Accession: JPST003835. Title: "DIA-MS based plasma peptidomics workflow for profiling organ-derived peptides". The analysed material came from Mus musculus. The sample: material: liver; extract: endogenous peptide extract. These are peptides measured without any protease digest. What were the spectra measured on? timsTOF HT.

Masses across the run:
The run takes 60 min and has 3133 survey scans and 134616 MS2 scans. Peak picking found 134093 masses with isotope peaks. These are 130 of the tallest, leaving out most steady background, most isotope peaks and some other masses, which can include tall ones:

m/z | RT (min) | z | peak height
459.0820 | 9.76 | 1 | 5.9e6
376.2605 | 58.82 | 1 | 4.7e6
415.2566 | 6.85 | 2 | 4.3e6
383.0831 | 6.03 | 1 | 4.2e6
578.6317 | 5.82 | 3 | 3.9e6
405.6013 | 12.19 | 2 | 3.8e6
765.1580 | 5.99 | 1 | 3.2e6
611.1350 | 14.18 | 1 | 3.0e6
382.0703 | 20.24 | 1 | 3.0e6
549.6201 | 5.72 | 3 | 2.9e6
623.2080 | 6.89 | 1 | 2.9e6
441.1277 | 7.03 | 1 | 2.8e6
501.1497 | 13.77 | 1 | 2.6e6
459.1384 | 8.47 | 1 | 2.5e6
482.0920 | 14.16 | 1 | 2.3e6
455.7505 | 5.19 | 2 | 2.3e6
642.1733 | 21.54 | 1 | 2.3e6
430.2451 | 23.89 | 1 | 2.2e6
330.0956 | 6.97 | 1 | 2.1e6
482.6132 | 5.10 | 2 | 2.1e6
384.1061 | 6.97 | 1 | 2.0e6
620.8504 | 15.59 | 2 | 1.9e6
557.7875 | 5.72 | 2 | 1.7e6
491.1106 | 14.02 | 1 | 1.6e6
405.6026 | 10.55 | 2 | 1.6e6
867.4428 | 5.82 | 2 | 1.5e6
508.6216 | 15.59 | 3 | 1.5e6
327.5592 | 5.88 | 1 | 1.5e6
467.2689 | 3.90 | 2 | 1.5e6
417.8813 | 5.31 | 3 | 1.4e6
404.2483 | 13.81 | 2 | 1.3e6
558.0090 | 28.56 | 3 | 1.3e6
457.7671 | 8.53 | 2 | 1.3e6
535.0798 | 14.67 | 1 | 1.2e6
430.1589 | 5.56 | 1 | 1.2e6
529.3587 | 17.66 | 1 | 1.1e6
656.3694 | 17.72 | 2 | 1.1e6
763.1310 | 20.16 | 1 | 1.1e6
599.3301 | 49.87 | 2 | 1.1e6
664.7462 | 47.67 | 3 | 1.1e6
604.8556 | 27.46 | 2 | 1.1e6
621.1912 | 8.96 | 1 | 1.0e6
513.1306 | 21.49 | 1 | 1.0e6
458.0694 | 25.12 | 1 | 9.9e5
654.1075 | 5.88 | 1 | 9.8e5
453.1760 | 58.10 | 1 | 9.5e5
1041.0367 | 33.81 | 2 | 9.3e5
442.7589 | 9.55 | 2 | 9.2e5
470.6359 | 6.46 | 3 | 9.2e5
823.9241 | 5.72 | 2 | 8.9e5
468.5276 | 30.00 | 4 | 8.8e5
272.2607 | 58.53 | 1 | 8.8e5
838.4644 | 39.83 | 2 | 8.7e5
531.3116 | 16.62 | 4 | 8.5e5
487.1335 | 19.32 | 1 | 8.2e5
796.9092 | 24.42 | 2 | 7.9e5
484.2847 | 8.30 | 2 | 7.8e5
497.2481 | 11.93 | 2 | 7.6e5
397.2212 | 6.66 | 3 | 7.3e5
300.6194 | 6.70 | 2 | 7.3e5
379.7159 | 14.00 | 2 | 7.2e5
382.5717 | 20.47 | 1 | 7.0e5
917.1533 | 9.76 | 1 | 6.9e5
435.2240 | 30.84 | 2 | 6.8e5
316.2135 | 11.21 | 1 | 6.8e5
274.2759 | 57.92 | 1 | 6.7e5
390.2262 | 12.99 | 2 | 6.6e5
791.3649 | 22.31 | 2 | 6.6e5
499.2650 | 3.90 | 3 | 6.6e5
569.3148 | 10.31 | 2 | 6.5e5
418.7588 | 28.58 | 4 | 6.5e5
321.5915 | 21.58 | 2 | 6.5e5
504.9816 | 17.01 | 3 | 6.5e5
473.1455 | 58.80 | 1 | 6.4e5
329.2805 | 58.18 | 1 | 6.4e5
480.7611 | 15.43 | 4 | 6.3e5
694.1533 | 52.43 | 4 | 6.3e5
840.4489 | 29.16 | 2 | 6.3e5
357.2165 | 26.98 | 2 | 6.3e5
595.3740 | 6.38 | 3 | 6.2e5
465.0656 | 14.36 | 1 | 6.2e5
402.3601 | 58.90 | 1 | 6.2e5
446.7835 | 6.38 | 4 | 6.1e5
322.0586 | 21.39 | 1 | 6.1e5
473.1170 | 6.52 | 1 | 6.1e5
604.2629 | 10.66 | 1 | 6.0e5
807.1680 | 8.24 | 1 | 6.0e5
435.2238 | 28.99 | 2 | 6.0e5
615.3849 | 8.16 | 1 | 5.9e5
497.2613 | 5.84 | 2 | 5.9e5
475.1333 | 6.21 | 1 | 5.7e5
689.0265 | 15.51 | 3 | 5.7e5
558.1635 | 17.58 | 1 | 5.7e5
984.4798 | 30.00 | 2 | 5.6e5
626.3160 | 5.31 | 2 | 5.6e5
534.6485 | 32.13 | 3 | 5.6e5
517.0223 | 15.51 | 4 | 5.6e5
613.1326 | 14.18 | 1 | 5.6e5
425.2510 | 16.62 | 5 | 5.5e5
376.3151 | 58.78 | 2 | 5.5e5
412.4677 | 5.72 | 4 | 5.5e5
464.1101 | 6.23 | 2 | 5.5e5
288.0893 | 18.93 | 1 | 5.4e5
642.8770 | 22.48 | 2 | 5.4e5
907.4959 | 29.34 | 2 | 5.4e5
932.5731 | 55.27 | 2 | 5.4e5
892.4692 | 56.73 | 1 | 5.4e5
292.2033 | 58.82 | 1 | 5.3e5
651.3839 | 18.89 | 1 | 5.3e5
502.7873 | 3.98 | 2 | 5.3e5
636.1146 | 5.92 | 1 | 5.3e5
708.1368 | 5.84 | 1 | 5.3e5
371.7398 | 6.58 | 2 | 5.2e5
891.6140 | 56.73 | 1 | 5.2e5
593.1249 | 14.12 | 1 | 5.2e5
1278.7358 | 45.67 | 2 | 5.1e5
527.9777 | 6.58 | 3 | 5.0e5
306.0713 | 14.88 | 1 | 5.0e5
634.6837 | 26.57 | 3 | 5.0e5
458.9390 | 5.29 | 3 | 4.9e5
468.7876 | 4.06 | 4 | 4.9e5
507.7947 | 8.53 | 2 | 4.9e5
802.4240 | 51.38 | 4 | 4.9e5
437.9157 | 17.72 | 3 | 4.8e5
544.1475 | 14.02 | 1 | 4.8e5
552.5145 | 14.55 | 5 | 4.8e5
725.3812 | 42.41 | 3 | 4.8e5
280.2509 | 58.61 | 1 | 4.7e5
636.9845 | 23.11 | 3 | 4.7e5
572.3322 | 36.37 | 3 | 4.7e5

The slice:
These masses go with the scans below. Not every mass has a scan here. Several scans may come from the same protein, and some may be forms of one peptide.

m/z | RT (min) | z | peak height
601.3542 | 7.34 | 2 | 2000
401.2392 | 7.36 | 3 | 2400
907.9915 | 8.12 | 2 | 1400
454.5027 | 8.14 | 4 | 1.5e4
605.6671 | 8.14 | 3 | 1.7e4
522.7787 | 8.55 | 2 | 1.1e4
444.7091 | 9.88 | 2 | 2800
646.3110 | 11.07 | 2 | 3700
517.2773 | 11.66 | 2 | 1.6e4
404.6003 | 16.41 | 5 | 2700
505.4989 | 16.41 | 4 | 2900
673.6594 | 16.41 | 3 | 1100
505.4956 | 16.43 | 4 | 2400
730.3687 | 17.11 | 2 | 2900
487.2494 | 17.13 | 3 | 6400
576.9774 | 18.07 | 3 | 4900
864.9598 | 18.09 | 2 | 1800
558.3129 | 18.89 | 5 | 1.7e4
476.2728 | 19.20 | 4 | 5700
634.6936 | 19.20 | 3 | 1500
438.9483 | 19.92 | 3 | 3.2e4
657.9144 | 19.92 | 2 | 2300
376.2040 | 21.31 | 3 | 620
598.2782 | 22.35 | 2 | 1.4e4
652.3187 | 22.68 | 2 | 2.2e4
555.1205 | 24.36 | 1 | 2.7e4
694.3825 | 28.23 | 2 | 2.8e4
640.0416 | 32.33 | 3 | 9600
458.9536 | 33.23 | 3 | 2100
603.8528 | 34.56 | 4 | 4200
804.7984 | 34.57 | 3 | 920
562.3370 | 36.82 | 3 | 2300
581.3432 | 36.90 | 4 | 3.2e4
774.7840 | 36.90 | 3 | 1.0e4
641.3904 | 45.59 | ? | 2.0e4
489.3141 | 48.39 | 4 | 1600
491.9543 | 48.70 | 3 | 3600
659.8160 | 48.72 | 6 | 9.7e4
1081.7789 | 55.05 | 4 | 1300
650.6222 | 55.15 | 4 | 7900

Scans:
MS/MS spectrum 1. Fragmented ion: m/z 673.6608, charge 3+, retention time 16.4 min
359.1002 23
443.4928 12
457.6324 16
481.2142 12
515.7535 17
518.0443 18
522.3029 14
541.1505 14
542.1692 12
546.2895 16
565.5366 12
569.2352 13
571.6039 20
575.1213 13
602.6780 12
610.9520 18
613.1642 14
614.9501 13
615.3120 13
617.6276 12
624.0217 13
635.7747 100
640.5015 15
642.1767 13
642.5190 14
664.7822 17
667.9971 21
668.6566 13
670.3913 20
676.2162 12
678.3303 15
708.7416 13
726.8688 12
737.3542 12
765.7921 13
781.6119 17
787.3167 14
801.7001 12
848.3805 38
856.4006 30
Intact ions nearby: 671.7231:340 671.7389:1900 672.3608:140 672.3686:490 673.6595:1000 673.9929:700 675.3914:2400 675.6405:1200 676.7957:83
Interpreted peaks:
  848.38 y7
  737.35 y12++
  856.40 y14++ +HT
Rank 1: LGHHTPFMHLGMAHNYR [tentative]
From: Alpha-aminoadipic semialdehyde synthase, mitochondrial (Aass, Q99K67), if the peptide is right

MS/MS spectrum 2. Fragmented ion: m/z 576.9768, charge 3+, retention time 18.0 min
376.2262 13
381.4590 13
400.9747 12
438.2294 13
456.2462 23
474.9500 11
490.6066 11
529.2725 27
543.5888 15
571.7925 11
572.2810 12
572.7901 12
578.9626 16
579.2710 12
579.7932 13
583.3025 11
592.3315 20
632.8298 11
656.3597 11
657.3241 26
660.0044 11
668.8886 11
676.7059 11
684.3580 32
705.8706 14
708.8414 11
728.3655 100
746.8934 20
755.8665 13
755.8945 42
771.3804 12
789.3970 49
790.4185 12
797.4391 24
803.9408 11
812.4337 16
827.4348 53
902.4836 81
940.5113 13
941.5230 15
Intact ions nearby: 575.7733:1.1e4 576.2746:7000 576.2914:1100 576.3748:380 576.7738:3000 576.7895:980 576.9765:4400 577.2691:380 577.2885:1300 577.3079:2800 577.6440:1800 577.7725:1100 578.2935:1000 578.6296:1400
Interpreted peaks:
  789.40 y7
  902.48 y8 +L
  529.27 b5
  657.32 b6 +Q
  728.37 b7 +A
  827.43 b8 +V
  940.51 b9 +L
  592.33 b11++ +DK
  755.89 b14++ +PET
  812.43 b15++ +L
  656.36 y6-H2O
  771.38 y7-H2O
  746.89 b14-H2O++
  456.25 KPET internal
Rank 1: AREATQAVLDKPETLS [firm]
From: Very long-chain specific acyl-CoA dehydrogenase, mitochondrial (Acadvl, P50544)

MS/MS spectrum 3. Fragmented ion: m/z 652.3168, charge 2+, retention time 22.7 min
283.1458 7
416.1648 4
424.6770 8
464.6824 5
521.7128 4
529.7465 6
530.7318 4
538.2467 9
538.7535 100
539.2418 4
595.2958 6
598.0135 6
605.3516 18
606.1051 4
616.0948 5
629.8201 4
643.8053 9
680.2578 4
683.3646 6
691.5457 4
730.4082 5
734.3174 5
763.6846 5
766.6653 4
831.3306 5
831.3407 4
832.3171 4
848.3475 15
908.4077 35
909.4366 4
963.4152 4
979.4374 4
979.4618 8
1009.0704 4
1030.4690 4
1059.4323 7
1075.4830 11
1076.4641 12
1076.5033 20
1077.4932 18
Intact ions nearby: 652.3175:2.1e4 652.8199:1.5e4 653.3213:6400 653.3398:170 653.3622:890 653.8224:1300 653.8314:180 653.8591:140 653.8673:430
Interpreted peaks:
  908.41 y8
  979.44 y9 +A
  1076.50 y10 +P
  538.75 y10++
  595.30 y11++ +L
  1075.48 b11
  538.25 b11++
  529.75 y10-H2O++
  643.81 precursor-NH3++
Rank 1: GGLPAPEHSDNPL [good]
From: Alpha-aminoadipic semialdehyde synthase, mitochondrial (Aass, Q99K67)

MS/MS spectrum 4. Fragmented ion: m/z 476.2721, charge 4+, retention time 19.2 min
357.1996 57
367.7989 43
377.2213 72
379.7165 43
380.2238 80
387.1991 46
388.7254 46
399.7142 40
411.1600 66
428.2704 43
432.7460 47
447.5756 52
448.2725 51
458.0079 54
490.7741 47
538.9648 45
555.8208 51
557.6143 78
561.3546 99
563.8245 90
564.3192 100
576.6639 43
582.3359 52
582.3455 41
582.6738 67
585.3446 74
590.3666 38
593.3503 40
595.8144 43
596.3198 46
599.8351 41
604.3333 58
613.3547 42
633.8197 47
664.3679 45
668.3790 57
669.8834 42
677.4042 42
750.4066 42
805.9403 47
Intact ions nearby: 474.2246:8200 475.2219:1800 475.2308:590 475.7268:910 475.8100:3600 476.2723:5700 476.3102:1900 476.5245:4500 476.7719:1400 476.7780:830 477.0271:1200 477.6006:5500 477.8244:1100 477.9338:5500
Interpreted peaks:
  564.32 y5
  677.40 y6 +L
  563.82 y10++
  428.27 b4
  388.73 b7++ +YKG
  613.35 b11++
  669.88 b12++ +L
  379.72 b7-H2O++
  604.33 b11-H2O++
Rank 1: GTLRYKGYSKALNGFVK [tentative]
From: Alpha-aminoadipic semialdehyde synthase, mitochondrial (Aass, Q99K67), if the peptide is right

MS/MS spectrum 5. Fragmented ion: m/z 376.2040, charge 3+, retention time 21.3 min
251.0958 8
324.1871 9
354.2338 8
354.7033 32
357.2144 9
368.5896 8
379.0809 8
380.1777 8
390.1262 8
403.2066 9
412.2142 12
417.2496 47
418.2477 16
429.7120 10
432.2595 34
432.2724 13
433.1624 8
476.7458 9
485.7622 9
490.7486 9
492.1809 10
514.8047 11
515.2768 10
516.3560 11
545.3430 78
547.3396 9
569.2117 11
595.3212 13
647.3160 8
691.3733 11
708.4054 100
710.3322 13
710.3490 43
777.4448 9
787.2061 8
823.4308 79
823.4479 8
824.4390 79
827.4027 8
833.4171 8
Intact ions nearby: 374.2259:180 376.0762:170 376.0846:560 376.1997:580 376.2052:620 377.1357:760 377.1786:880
Interpreted peaks:
  417.25 y3 +ERL
  545.34 y4 +K
  708.41 y5 +Y
  354.70 y5++
  823.43 y6 +D
  412.21 y6++
  485.76 y7++ +F
  710.35 b6
  691.37 y5-NH3
  403.21 y6-H2O++
  476.75 y7-H2O++
  824.44 y6 M+1
Rank 1: VGFDYKERL [firm]
From: Src substrate cortactin (Cttn, Q60598)

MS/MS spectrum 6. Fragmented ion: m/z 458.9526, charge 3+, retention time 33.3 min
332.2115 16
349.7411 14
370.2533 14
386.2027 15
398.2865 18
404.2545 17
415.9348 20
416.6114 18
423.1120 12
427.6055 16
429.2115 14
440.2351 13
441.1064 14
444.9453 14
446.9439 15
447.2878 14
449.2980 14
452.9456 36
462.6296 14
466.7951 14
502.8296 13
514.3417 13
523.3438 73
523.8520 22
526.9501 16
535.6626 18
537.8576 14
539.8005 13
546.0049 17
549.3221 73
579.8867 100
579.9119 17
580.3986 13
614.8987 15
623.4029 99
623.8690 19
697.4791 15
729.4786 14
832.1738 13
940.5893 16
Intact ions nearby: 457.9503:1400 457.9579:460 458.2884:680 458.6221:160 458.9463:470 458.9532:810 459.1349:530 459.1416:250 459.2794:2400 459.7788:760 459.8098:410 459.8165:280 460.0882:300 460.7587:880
Interpreted peaks:
  523.34 y9++
  579.89 y10++ +I
  623.40 y11++ +S
  415.93 y11+++
  514.34 y9-H2O++
  452.95 precursor-H2O+++
Rank 1: (+42.01)-SSIIRKVISTTK [good]
From: 2-iminobutanoate/2-iminopropanoate deaminase (Rida, P52760)

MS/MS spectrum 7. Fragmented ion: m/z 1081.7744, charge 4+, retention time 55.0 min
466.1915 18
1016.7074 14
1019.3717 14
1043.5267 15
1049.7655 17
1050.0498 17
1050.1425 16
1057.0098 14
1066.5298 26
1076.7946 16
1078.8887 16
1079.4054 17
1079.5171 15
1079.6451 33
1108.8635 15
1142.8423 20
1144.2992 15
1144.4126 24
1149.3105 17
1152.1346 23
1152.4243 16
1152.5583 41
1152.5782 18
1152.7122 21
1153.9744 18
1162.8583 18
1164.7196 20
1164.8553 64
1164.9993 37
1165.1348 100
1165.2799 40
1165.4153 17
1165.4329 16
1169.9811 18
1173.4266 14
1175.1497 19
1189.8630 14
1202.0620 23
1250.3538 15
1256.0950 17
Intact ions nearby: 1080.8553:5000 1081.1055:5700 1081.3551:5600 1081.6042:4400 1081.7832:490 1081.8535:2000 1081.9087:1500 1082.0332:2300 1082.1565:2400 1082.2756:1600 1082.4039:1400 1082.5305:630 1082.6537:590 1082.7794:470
Interpreted peaks: none
Rank 1: unknown

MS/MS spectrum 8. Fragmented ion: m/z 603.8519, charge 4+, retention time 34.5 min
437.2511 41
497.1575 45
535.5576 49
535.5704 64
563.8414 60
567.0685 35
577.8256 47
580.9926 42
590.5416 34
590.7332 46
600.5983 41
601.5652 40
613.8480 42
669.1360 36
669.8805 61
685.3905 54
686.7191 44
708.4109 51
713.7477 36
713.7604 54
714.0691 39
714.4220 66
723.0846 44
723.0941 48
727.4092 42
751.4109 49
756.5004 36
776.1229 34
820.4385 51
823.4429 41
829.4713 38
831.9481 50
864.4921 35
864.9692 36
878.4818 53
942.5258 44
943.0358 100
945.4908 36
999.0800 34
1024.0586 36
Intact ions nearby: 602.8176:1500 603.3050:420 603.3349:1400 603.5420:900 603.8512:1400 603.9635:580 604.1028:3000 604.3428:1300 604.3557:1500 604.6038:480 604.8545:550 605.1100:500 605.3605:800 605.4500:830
Interpreted peaks:
  756.50 y7
  714.42 y19+++
  577.83 b10++
  669.88 b12++ +AL
  878.48 b16++
  942.53 b17++ +K
  999.08 b18++ +L
  685.39 b19+++ +G
  723.08 b20+++ +L
  820.44 b15-NH3++
Rank 1: GTLRYKGYSKALNGFVKLGLIN [good]
From: Alpha-aminoadipic semialdehyde synthase, mitochondrial (Aass, Q99K67)

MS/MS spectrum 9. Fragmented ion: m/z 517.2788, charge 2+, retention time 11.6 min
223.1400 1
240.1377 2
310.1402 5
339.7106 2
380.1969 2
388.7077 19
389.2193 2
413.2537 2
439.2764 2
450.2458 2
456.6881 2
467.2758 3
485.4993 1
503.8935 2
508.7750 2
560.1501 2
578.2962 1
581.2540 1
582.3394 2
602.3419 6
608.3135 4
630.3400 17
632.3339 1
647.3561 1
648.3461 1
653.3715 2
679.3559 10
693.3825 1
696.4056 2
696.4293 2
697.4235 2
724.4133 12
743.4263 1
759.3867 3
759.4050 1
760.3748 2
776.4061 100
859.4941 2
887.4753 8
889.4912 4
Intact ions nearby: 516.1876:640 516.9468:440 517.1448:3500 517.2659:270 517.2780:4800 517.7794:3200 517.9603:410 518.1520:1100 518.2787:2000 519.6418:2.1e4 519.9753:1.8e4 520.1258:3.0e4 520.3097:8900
Interpreted peaks:
  310.14 y2 +YQ
  608.31 y5 +RAA
  679.36 y6 +A
  776.41 y7 +P
  388.71 y7++
  889.49 y8 +L
  582.34 b6
  653.37 b7 +A
  724.41 b8 +A
  887.48 b9 +Y
  759.39 y7-NH3
  380.20 y7-NH3++
  240.14 b3-H2O
  467.28 PARAA internal
  630.34 PARAAY internal
Rank 1: GSLPARAAYQ [firm]
From: 2-iminobutanoate/2-iminopropanoate deaminase (Rida, P52760)

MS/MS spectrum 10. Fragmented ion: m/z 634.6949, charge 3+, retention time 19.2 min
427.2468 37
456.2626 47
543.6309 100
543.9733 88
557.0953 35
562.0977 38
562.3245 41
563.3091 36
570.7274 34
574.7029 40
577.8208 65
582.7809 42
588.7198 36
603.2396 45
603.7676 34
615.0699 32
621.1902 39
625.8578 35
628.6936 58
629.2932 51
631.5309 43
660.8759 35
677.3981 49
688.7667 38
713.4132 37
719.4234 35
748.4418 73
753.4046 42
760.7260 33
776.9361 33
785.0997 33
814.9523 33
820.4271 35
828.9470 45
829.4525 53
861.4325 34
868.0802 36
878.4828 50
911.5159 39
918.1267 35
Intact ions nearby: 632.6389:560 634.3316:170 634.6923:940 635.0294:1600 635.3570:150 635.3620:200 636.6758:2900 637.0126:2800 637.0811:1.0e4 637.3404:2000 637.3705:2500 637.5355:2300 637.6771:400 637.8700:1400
Interpreted peaks:
  677.40 y6
  748.44 y7 +A
  719.42 b6
  577.82 b10++
  828.95 b15++
  878.48 b16++ +V
  660.88 b12-H2O++
  820.43 b15-NH3++
  628.69 precursor-H2O+++
  829.45 b15++ M+1
Rank 1: GTLRYKGYSKALNGFVK [good]
From: Alpha-aminoadipic semialdehyde synthase, mitochondrial (Aass, Q99K67)

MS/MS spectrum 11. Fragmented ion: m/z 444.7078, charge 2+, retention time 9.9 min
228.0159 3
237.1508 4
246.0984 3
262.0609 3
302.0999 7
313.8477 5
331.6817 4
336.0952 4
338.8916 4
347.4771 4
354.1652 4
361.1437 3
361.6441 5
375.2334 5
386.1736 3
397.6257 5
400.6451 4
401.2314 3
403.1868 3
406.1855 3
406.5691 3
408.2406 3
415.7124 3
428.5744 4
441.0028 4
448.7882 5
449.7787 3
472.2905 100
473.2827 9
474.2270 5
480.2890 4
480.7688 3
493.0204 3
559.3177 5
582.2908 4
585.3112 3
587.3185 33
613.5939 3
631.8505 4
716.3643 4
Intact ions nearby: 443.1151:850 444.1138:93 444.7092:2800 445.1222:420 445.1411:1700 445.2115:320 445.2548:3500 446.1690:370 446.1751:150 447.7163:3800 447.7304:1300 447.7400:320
Interpreted peaks:
  375.23 y3 +SRL
  472.29 y4 +P
  587.32 y5 +D
  716.36 y6 +E
  302.10 b3 +DGE
Rank 1: DGEDPSRL [good]
From: 5-aminolevulinate synthase, non-specific, mitochondrial (Alas1, Q8VC19)

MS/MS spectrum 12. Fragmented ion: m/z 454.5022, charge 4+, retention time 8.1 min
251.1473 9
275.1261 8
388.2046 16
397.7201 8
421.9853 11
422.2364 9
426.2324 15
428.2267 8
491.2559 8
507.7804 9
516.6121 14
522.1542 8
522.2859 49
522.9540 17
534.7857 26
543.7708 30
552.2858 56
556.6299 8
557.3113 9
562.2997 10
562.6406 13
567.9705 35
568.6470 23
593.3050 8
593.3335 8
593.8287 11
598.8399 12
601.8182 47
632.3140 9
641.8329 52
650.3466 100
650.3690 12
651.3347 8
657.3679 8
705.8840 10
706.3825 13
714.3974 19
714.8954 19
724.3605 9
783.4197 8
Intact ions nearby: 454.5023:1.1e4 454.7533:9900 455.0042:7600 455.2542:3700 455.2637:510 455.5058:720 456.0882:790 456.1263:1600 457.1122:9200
Interpreted peaks:
  552.29 y9++
  601.82 y10++ +V
  650.35 y11++ +P
  714.40 y12++ +K
  522.29 y13+++ +H
  567.97 y14+++ +H
  426.23 y14++++
  251.15 b2 +LH
  388.20 b3 +H
  422.24 b7++
  543.77 y9-NH3++
  593.31 y10-NH3++
  641.83 y11-NH3++
  705.88 y12-NH3++
  783.42 b13-H2O++
  275.13 HH internal
  706.38 y12-NH3++ M+1
  714.90 y12++ M+1
Rank 1: LHHKPVMALRREDVN [firm]
From: Alpha-aminoadipic semialdehyde synthase, mitochondrial (Aass, Q99K67)

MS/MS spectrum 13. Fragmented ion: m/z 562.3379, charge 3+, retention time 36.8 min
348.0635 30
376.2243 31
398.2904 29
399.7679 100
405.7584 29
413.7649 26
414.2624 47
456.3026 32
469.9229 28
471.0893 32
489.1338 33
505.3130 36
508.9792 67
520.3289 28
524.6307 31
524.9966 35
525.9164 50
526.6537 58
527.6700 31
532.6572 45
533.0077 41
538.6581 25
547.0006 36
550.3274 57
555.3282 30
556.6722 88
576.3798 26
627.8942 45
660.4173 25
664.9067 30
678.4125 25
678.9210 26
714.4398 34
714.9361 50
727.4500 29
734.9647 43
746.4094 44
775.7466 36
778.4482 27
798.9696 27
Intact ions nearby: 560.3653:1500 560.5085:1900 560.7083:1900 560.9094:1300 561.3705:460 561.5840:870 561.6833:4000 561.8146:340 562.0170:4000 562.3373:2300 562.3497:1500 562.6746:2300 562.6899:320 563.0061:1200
Interpreted peaks:
  746.41 y8
  678.41 y13++
  734.96 y14++ +I
  727.45 b6
  413.76 b7++ +V
  678.92 b12++
  714.44 b13++ +A
  505.31 b9-NH3++
  556.67 precursor-NH3+++
  398.29 IRK internal
  714.94 b13++ M+1
Rank 1: (+42.01)-SSIIRKVISTTKAPAA [good]
From: 2-iminobutanoate/2-iminopropanoate deaminase (Rida, P52760)

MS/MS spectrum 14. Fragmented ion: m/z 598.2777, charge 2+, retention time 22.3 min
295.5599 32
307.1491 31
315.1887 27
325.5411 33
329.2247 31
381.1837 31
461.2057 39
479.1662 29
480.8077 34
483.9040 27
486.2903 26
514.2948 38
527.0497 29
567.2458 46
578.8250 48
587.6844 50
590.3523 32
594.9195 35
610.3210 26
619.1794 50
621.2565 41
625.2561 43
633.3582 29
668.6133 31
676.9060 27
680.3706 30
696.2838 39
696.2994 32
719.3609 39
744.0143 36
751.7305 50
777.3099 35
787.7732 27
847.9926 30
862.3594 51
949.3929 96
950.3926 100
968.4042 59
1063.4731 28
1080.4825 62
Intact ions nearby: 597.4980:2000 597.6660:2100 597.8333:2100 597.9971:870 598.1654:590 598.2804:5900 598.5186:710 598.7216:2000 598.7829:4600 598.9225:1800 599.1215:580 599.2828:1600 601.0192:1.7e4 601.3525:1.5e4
Interpreted peaks:
  381.18 b4
  625.26 b6 +ED
  696.28 b7 +A
  1080.48 b11
  862.36 b9-H2O
  949.39 b10-H2O
  950.39 b10-H2O M+1
Rank 1: GPPEEDAPSSLP [good]
From: Small ribosomal subunit protein mS40 (Mrps18b, Q99N84)

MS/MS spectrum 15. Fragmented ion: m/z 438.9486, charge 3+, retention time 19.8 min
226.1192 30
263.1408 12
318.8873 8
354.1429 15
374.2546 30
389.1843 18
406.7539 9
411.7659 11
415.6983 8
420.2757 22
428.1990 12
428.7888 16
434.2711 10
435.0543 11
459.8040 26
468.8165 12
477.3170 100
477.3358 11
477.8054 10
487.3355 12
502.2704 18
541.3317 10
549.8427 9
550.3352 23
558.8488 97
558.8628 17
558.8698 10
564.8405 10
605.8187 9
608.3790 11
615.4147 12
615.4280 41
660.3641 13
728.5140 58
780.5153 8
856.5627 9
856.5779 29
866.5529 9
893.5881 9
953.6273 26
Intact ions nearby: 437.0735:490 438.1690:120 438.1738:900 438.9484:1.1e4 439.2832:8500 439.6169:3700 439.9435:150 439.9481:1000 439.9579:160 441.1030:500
Interpreted peaks:
  374.25 y3 +KAR
  487.34 y4 +L
  615.43 y5 +K
  728.51 y6 +L
  856.58 y7 +Q
  428.79 y7++
  953.63 y8 +P
  477.32 y8++
  558.85 y9++ +Y
  608.38 y10++ +V
  420.28 y7-NH3++
  550.34 y9-NH3++
  226.12 PQ internal
  263.14 VY internal
  389.18 YPQ internal
  502.27 YPQL internal
Rank 1: VVYPQLKLKAR [firm]
From: Peroxisomal membrane protein 11A (Pex11a, Q9Z211)

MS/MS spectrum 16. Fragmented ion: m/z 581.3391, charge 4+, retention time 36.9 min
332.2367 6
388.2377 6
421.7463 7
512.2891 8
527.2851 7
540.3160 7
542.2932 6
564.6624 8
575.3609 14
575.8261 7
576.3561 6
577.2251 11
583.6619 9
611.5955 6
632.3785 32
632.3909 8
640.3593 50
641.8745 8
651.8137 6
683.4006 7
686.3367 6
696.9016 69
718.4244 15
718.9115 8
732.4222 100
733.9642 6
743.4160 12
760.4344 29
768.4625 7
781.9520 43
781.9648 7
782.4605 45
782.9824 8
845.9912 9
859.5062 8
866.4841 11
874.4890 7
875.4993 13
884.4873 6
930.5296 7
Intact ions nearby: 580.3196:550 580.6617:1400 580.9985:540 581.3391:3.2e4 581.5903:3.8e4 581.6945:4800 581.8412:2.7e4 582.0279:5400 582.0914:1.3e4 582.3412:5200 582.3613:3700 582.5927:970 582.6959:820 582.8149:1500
Interpreted peaks:
  575.36 y5
  632.38 y6 +G
  760.43 y7 +Q
  859.51 y8 +V
  930.53 y9 +A
  743.42 y14++
  540.32 b10++
  640.36 b12++ +EA
  696.90 b13++ +I
  732.42 b14++ +A
  781.95 b15++ +V
  845.99 b16++ +Q
  874.49 b17++ +G
  421.75 y8-NH3++
  782.46 b15++ M+1
Rank 1: ALPRGSRVEIEAIAVQGPFIKA [good]
From: 2-iminobutanoate/2-iminopropanoate deaminase (Rida, P52760)

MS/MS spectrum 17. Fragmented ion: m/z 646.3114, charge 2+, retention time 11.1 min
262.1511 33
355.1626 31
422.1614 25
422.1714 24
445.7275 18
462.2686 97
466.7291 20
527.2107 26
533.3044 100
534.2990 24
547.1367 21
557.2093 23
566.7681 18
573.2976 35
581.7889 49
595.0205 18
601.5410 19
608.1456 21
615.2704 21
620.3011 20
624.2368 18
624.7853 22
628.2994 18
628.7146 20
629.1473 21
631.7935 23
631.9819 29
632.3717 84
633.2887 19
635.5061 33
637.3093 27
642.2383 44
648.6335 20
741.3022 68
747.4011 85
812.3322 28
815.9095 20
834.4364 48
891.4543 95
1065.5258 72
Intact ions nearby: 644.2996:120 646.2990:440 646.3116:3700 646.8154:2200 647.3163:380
Interpreted peaks:
  262.15 y2 +RS
  462.27 y4 +SI
  533.30 y5 +A
  632.37 y6 +V
  747.40 y7 +D
  834.44 y8 +S
  891.45 y9 +G
  1065.53 y11 +SS
  581.79 y12++ +P
  527.21 b6-H2O
  642.24 b7-H2O
  741.30 b8-H2O
  637.31 precursor-H2O++
Rank 1: EPSSGSDVASIRS [firm]
From: Very long-chain specific acyl-CoA dehydrogenase, mitochondrial (Acadvl, P50544)

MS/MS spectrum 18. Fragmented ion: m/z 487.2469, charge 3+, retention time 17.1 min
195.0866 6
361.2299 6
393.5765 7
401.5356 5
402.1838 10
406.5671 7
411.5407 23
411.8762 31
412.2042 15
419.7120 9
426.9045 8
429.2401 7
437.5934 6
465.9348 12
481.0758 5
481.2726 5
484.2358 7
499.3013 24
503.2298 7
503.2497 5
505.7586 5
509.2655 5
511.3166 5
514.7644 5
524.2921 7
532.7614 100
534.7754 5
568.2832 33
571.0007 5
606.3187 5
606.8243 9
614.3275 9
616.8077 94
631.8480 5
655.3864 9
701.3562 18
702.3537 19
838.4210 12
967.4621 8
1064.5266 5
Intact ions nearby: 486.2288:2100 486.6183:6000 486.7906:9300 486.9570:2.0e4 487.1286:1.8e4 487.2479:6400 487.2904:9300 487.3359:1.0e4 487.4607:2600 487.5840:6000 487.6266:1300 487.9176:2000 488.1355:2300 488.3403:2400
Interpreted peaks:
  499.30 y4
  614.33 y5 +D
  701.36 y6 +S
  838.42 y7 +H
  419.71 y7++
  967.46 y8 +E
  484.24 y8++
  1064.53 y9 +P
  532.76 y9++
  568.28 y10++ +A
  616.81 y11++ +P
  411.54 y11+++
  411.88 y11+++ M+1
Rank 1: GGLPAPEHSDNPLR [firm]
From: Alpha-aminoadipic semialdehyde synthase, mitochondrial (Aass, Q99K67)

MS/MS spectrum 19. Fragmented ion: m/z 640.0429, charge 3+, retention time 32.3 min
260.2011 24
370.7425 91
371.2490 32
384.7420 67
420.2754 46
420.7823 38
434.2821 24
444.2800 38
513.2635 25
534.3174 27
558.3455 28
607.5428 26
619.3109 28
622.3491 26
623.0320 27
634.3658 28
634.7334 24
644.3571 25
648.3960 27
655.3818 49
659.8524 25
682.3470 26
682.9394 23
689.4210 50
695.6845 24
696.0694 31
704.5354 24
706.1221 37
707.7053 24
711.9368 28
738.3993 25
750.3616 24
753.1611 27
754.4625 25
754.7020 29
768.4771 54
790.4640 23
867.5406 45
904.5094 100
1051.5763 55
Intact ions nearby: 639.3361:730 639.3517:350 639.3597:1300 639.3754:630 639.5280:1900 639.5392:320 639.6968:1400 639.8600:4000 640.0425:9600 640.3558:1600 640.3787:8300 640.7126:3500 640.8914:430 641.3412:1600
Interpreted peaks:
  260.20 y2 +KL
  689.42 y6
  790.46 y7 +T
  904.51 y8 +N
  1051.58 y9 +F
  655.38 b6
  768.48 b7 +I
  384.74 b7++
  867.54 b8 +V
  434.28 b8++
  634.37 precursor-NH3+++
Rank 1: RIKAEGIVFNTQSTIKL [good]
From: Alpha-aminoadipic semialdehyde synthase, mitochondrial (Aass, Q99K67)

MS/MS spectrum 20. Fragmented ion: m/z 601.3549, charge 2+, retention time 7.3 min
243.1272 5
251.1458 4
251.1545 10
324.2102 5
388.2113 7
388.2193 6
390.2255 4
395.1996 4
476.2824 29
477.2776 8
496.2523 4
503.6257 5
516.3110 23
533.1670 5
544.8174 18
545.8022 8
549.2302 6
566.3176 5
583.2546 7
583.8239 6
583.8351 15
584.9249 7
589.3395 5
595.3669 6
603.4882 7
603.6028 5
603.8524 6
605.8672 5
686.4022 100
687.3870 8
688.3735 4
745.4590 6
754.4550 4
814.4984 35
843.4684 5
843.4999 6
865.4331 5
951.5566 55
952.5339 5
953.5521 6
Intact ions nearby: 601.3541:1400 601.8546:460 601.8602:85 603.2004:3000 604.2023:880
Interpreted peaks:
  686.40 y6
  814.50 y7 +K
  951.56 y8 +H
  476.28 y8++
  544.82 y9++ +H
  251.15 b2 +LH
  388.21 b3 +H
  516.31 b4 +K
  843.47 b7 +PVM
Rank 1: LHHKPVMALR [firm]
From: Alpha-aminoadipic semialdehyde synthase, mitochondrial (Aass, Q99K67)

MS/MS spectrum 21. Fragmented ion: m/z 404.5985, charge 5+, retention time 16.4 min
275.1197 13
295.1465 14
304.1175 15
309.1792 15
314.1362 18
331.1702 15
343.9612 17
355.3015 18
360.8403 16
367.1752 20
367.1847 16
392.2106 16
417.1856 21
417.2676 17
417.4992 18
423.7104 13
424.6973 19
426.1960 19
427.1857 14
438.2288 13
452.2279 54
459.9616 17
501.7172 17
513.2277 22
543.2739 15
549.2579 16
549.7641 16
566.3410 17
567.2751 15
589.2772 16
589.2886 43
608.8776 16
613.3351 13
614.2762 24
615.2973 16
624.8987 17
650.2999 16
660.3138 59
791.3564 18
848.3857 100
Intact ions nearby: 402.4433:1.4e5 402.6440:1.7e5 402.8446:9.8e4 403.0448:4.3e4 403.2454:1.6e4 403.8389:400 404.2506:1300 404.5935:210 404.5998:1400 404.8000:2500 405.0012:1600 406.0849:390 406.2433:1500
Interpreted peaks:
  452.23 y3 +NYR
  589.29 y4 +H
  295.15 y4++
  660.31 y5 +A
  791.36 y6 +M
  848.39 y7 +G
  424.70 y7++
  549.76 y9++ +HL
  615.30 y10++ +M
  513.23 PFMH internal
Rank 1: LGHHTPFMHLGMAHNYR [good]
From: Alpha-aminoadipic semialdehyde synthase, mitochondrial (Aass, Q99K67)

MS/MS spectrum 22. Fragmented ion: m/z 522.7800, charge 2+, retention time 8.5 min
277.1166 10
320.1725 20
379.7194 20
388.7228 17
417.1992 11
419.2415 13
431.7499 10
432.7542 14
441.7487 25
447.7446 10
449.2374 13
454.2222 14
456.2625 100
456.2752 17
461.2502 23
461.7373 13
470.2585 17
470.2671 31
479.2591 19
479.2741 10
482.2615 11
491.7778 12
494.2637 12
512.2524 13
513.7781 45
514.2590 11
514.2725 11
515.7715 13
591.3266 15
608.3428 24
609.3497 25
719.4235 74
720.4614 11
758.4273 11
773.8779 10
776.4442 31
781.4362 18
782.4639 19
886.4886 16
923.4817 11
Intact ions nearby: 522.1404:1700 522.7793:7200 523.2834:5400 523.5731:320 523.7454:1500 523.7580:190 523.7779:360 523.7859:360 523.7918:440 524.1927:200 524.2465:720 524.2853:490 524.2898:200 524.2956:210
Interpreted peaks:
  454.22 y4
  886.49 y7 +LRY
  494.26 y8++ +T
  591.33 b5
  719.42 b6 +K
  776.44 b7 +G
  388.72 b7++
  470.26 b8++ +Y
  758.43 b7-H2O
  379.72 b7-H2O++
  461.25 b8-H2O++
  461.74 b8-NH3++
  513.78 precursor-H2O++
  514.26 precursor-NH3++
  512.25 YKGY internal
Rank 1: GTLRYKGYS [firm]
From: Alpha-aminoadipic semialdehyde synthase, mitochondrial (Aass, Q99K67)

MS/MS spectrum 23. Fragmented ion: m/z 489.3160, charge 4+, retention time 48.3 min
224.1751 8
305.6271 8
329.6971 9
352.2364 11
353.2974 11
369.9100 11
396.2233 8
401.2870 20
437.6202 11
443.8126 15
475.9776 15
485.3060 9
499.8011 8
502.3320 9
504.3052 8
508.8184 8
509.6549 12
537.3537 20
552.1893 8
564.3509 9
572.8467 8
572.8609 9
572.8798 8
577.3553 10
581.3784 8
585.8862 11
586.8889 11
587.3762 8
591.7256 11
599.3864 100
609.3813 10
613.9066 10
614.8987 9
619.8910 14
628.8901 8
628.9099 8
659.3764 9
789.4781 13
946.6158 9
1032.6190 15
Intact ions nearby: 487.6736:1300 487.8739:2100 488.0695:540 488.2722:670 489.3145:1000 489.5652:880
Interpreted peaks:
  401.29 y3 +LLR
  502.33 y4 +T
  599.39 y5 +P
  628.89 b11++
  485.31 y4-NH3
  581.38 y5-H2O
  499.80 b9-NH3++
  619.89 b11-H2O++
  504.31 PLRH internal
Rank 1: (+42.01)-AAPLRHTLLKLVPTLLR [good]
From: Small ribosomal subunit protein mS40 (Mrps18b, Q99N84)

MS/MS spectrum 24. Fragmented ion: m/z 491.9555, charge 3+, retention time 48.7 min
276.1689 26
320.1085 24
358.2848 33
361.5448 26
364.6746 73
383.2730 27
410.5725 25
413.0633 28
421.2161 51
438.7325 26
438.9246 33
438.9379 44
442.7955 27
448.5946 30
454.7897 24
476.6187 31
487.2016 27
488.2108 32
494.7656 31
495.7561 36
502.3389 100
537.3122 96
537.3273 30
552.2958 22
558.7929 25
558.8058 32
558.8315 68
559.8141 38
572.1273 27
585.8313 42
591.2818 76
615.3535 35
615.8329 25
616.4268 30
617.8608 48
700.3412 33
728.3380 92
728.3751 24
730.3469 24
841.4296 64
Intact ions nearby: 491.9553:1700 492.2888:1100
Interpreted peaks:
  591.28 b5
  728.34 b6 +H
  364.67 b6++
  841.43 b7 +L
  421.22 b7++
  558.79 b9++ +FK
  700.34 a6
  502.34 LFKL internal
Rank 1: (+42.01)-AKAYDHLFKLLL [good]
From: Ras-related protein Rab-13 (Rab13, Q9DD03)

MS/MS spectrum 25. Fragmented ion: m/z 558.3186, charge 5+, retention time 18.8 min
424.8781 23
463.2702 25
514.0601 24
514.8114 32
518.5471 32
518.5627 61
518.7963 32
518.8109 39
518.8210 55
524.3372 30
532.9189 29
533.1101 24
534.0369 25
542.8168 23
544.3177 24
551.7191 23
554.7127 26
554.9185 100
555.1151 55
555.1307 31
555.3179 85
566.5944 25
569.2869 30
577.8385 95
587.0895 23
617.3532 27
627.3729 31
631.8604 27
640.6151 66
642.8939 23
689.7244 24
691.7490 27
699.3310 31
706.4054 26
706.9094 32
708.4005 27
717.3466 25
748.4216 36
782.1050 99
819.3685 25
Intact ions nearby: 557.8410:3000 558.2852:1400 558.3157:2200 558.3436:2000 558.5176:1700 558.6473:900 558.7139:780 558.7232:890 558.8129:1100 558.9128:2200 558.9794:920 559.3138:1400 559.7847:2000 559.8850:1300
Interpreted peaks:
  524.34 y4
  577.84 y9++
  627.37 y10++ +V
  706.41 y12++ +GT
  748.42 y19+++
  782.11 y20+++ +T
  717.35 b7
  699.33 b7-H2O
  554.71 precursor-H2O^5
  554.92 precursor-NH3^5
  555.12 precursor-NH3^5 M+1
  555.32 precursor-NH3^5 M+2
  706.91 y12++ M+1
Rank 1: EVSKTGDLRKVYGTVLSRHHHLVR [good]
From: Alpha-aminoadipic semialdehyde synthase, mitochondrial (Aass, Q99K67)

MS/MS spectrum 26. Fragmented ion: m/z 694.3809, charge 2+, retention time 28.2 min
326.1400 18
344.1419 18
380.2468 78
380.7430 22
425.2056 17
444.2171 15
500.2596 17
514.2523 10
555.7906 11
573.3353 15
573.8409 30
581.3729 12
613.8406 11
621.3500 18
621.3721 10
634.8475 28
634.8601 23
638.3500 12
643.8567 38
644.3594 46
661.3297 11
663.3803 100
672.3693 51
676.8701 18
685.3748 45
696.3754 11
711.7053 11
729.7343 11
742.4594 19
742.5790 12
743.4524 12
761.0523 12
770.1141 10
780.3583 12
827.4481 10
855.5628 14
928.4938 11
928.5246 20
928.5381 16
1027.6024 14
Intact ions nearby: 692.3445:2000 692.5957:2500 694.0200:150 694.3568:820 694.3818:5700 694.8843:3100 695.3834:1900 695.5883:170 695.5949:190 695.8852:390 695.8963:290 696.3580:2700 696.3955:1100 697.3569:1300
Interpreted peaks:
  380.25 y6++
  573.34 y10++
  344.14 b3 +(+42.01)-AET
  514.25 b5 +VA
  634.85 b11++
  742.46 y6-NH3
  928.52 y8-NH3
  1027.60 y9-NH3
  326.14 b3-H2O
  425.21 b4-H2O
  685.37 precursor-H2O++
  444.22 ADTR internal
Rank 1: (+42.01)-AETVADTRRLIT [good]
From: Sorting nexin-3 (Snx3, O70492)

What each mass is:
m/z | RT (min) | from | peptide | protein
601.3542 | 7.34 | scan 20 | LHHKPVMALR | Aass
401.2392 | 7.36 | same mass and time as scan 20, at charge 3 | LHHKPVMALR | Aass
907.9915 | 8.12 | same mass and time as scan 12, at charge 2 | LHHKPVMALRREDVN | Aass
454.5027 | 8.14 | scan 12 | LHHKPVMALRREDVN | Aass
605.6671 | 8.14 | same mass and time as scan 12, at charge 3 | LHHKPVMALRREDVN | Aass
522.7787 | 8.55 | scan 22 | GTLRYKGYS | Aass
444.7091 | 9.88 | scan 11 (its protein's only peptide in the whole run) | DGEDPSRL | Alas1 (rests on one peptide)
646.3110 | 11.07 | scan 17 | EPSSGSDVASIRS | Acadvl
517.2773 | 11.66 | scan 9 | GSLPARAAYQ | Rida
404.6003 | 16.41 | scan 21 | LGHHTPFMHLGMAHNYR | Aass
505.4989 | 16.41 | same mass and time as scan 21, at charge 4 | LGHHTPFMHLGMAHNYR | Aass
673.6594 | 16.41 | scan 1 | LGHHTPFMHLGMAHNYR (uncertain) | Aass, if the peptide is right
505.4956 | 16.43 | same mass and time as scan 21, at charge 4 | LGHHTPFMHLGMAHNYR | Aass
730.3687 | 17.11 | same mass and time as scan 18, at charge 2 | GGLPAPEHSDNPLR | Aass
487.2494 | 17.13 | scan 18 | GGLPAPEHSDNPLR | Aass
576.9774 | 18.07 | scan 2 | AREATQAVLDKPETLS | Acadvl
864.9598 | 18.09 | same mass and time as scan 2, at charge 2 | AREATQAVLDKPETLS | Acadvl
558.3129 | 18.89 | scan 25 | EVSKTGDLRKVYGTVLSRHHHLVR | Aass
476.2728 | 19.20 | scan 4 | GTLRYKGYSKALNGFVK (uncertain) | Aass, if the peptide is right
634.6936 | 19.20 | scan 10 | GTLRYKGYSKALNGFVK | Aass
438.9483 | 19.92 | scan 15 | VVYPQLKLKAR | Pex11a
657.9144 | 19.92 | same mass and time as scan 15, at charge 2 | VVYPQLKLKAR | Pex11a
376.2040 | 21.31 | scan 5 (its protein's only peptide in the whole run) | VGFDYKERL | Cttn (rests on one peptide)
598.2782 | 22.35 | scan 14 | GPPEEDAPSSLP | Mrps18b
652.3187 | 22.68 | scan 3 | GGLPAPEHSDNPL | Aass
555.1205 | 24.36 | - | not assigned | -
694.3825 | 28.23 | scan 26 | (+42.01)-AETVADTRRLIT | Snx3
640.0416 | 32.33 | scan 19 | RIKAEGIVFNTQSTIKL | Aass
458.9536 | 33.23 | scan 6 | (+42.01)-SSIIRKVISTTK | Rida
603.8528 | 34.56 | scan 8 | GTLRYKGYSKALNGFVKLGLIN | Aass
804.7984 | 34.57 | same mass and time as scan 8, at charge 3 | GTLRYKGYSKALNGFVKLGLIN | Aass
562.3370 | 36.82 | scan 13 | (+42.01)-SSIIRKVISTTKAPAA | Rida
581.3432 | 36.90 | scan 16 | ALPRGSRVEIEAIAVQGPFIKA | Rida
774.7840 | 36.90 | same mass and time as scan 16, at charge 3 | ALPRGSRVEIEAIAVQGPFIKA | Rida
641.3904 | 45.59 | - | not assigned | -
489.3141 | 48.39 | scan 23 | (+42.01)-AAPLRHTLLKLVPTLLR | Mrps18b
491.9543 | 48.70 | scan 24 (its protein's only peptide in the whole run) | (+42.01)-AKAYDHLFKLLL | Rab13 (rests on one peptide)
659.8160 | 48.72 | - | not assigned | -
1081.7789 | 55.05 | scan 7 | not assigned | -
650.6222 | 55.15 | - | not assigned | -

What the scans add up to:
- Scans 2 and 17: 2 peptides of Very long-chain specific acyl-CoA dehydrogenase, mitochondrial (Acadvl, P50544). These scans cover residues 42-57 and 219-231 of its 656 residues.
- Scans 3, 8, 10, 12, 18, 19, 20, 21, 22 and 25: 10 peptides of Alpha-aminoadipic semialdehyde synthase, mitochondrial (Aass, Q99K67). These scans cover residues 20-34, 173-189, 250-273, 634-647, 723-744 and 910-926 of its 926 residues. Scans 1 and 4 may belong here too.
- Scans 6, 9, 13 and 16: 4 peptides of 2-iminobutanoate/2-iminopropanoate deaminase (Rida, P52760). These scans cover residues 2-17, 102-111 and 114-135 of its 135 residues.
- Scans 14 and 23: 2 peptides of Small ribosomal subunit protein mS40 (Mrps18b, Q99N84). These scans cover residues 2-18 and 34-45 of its 254 residues.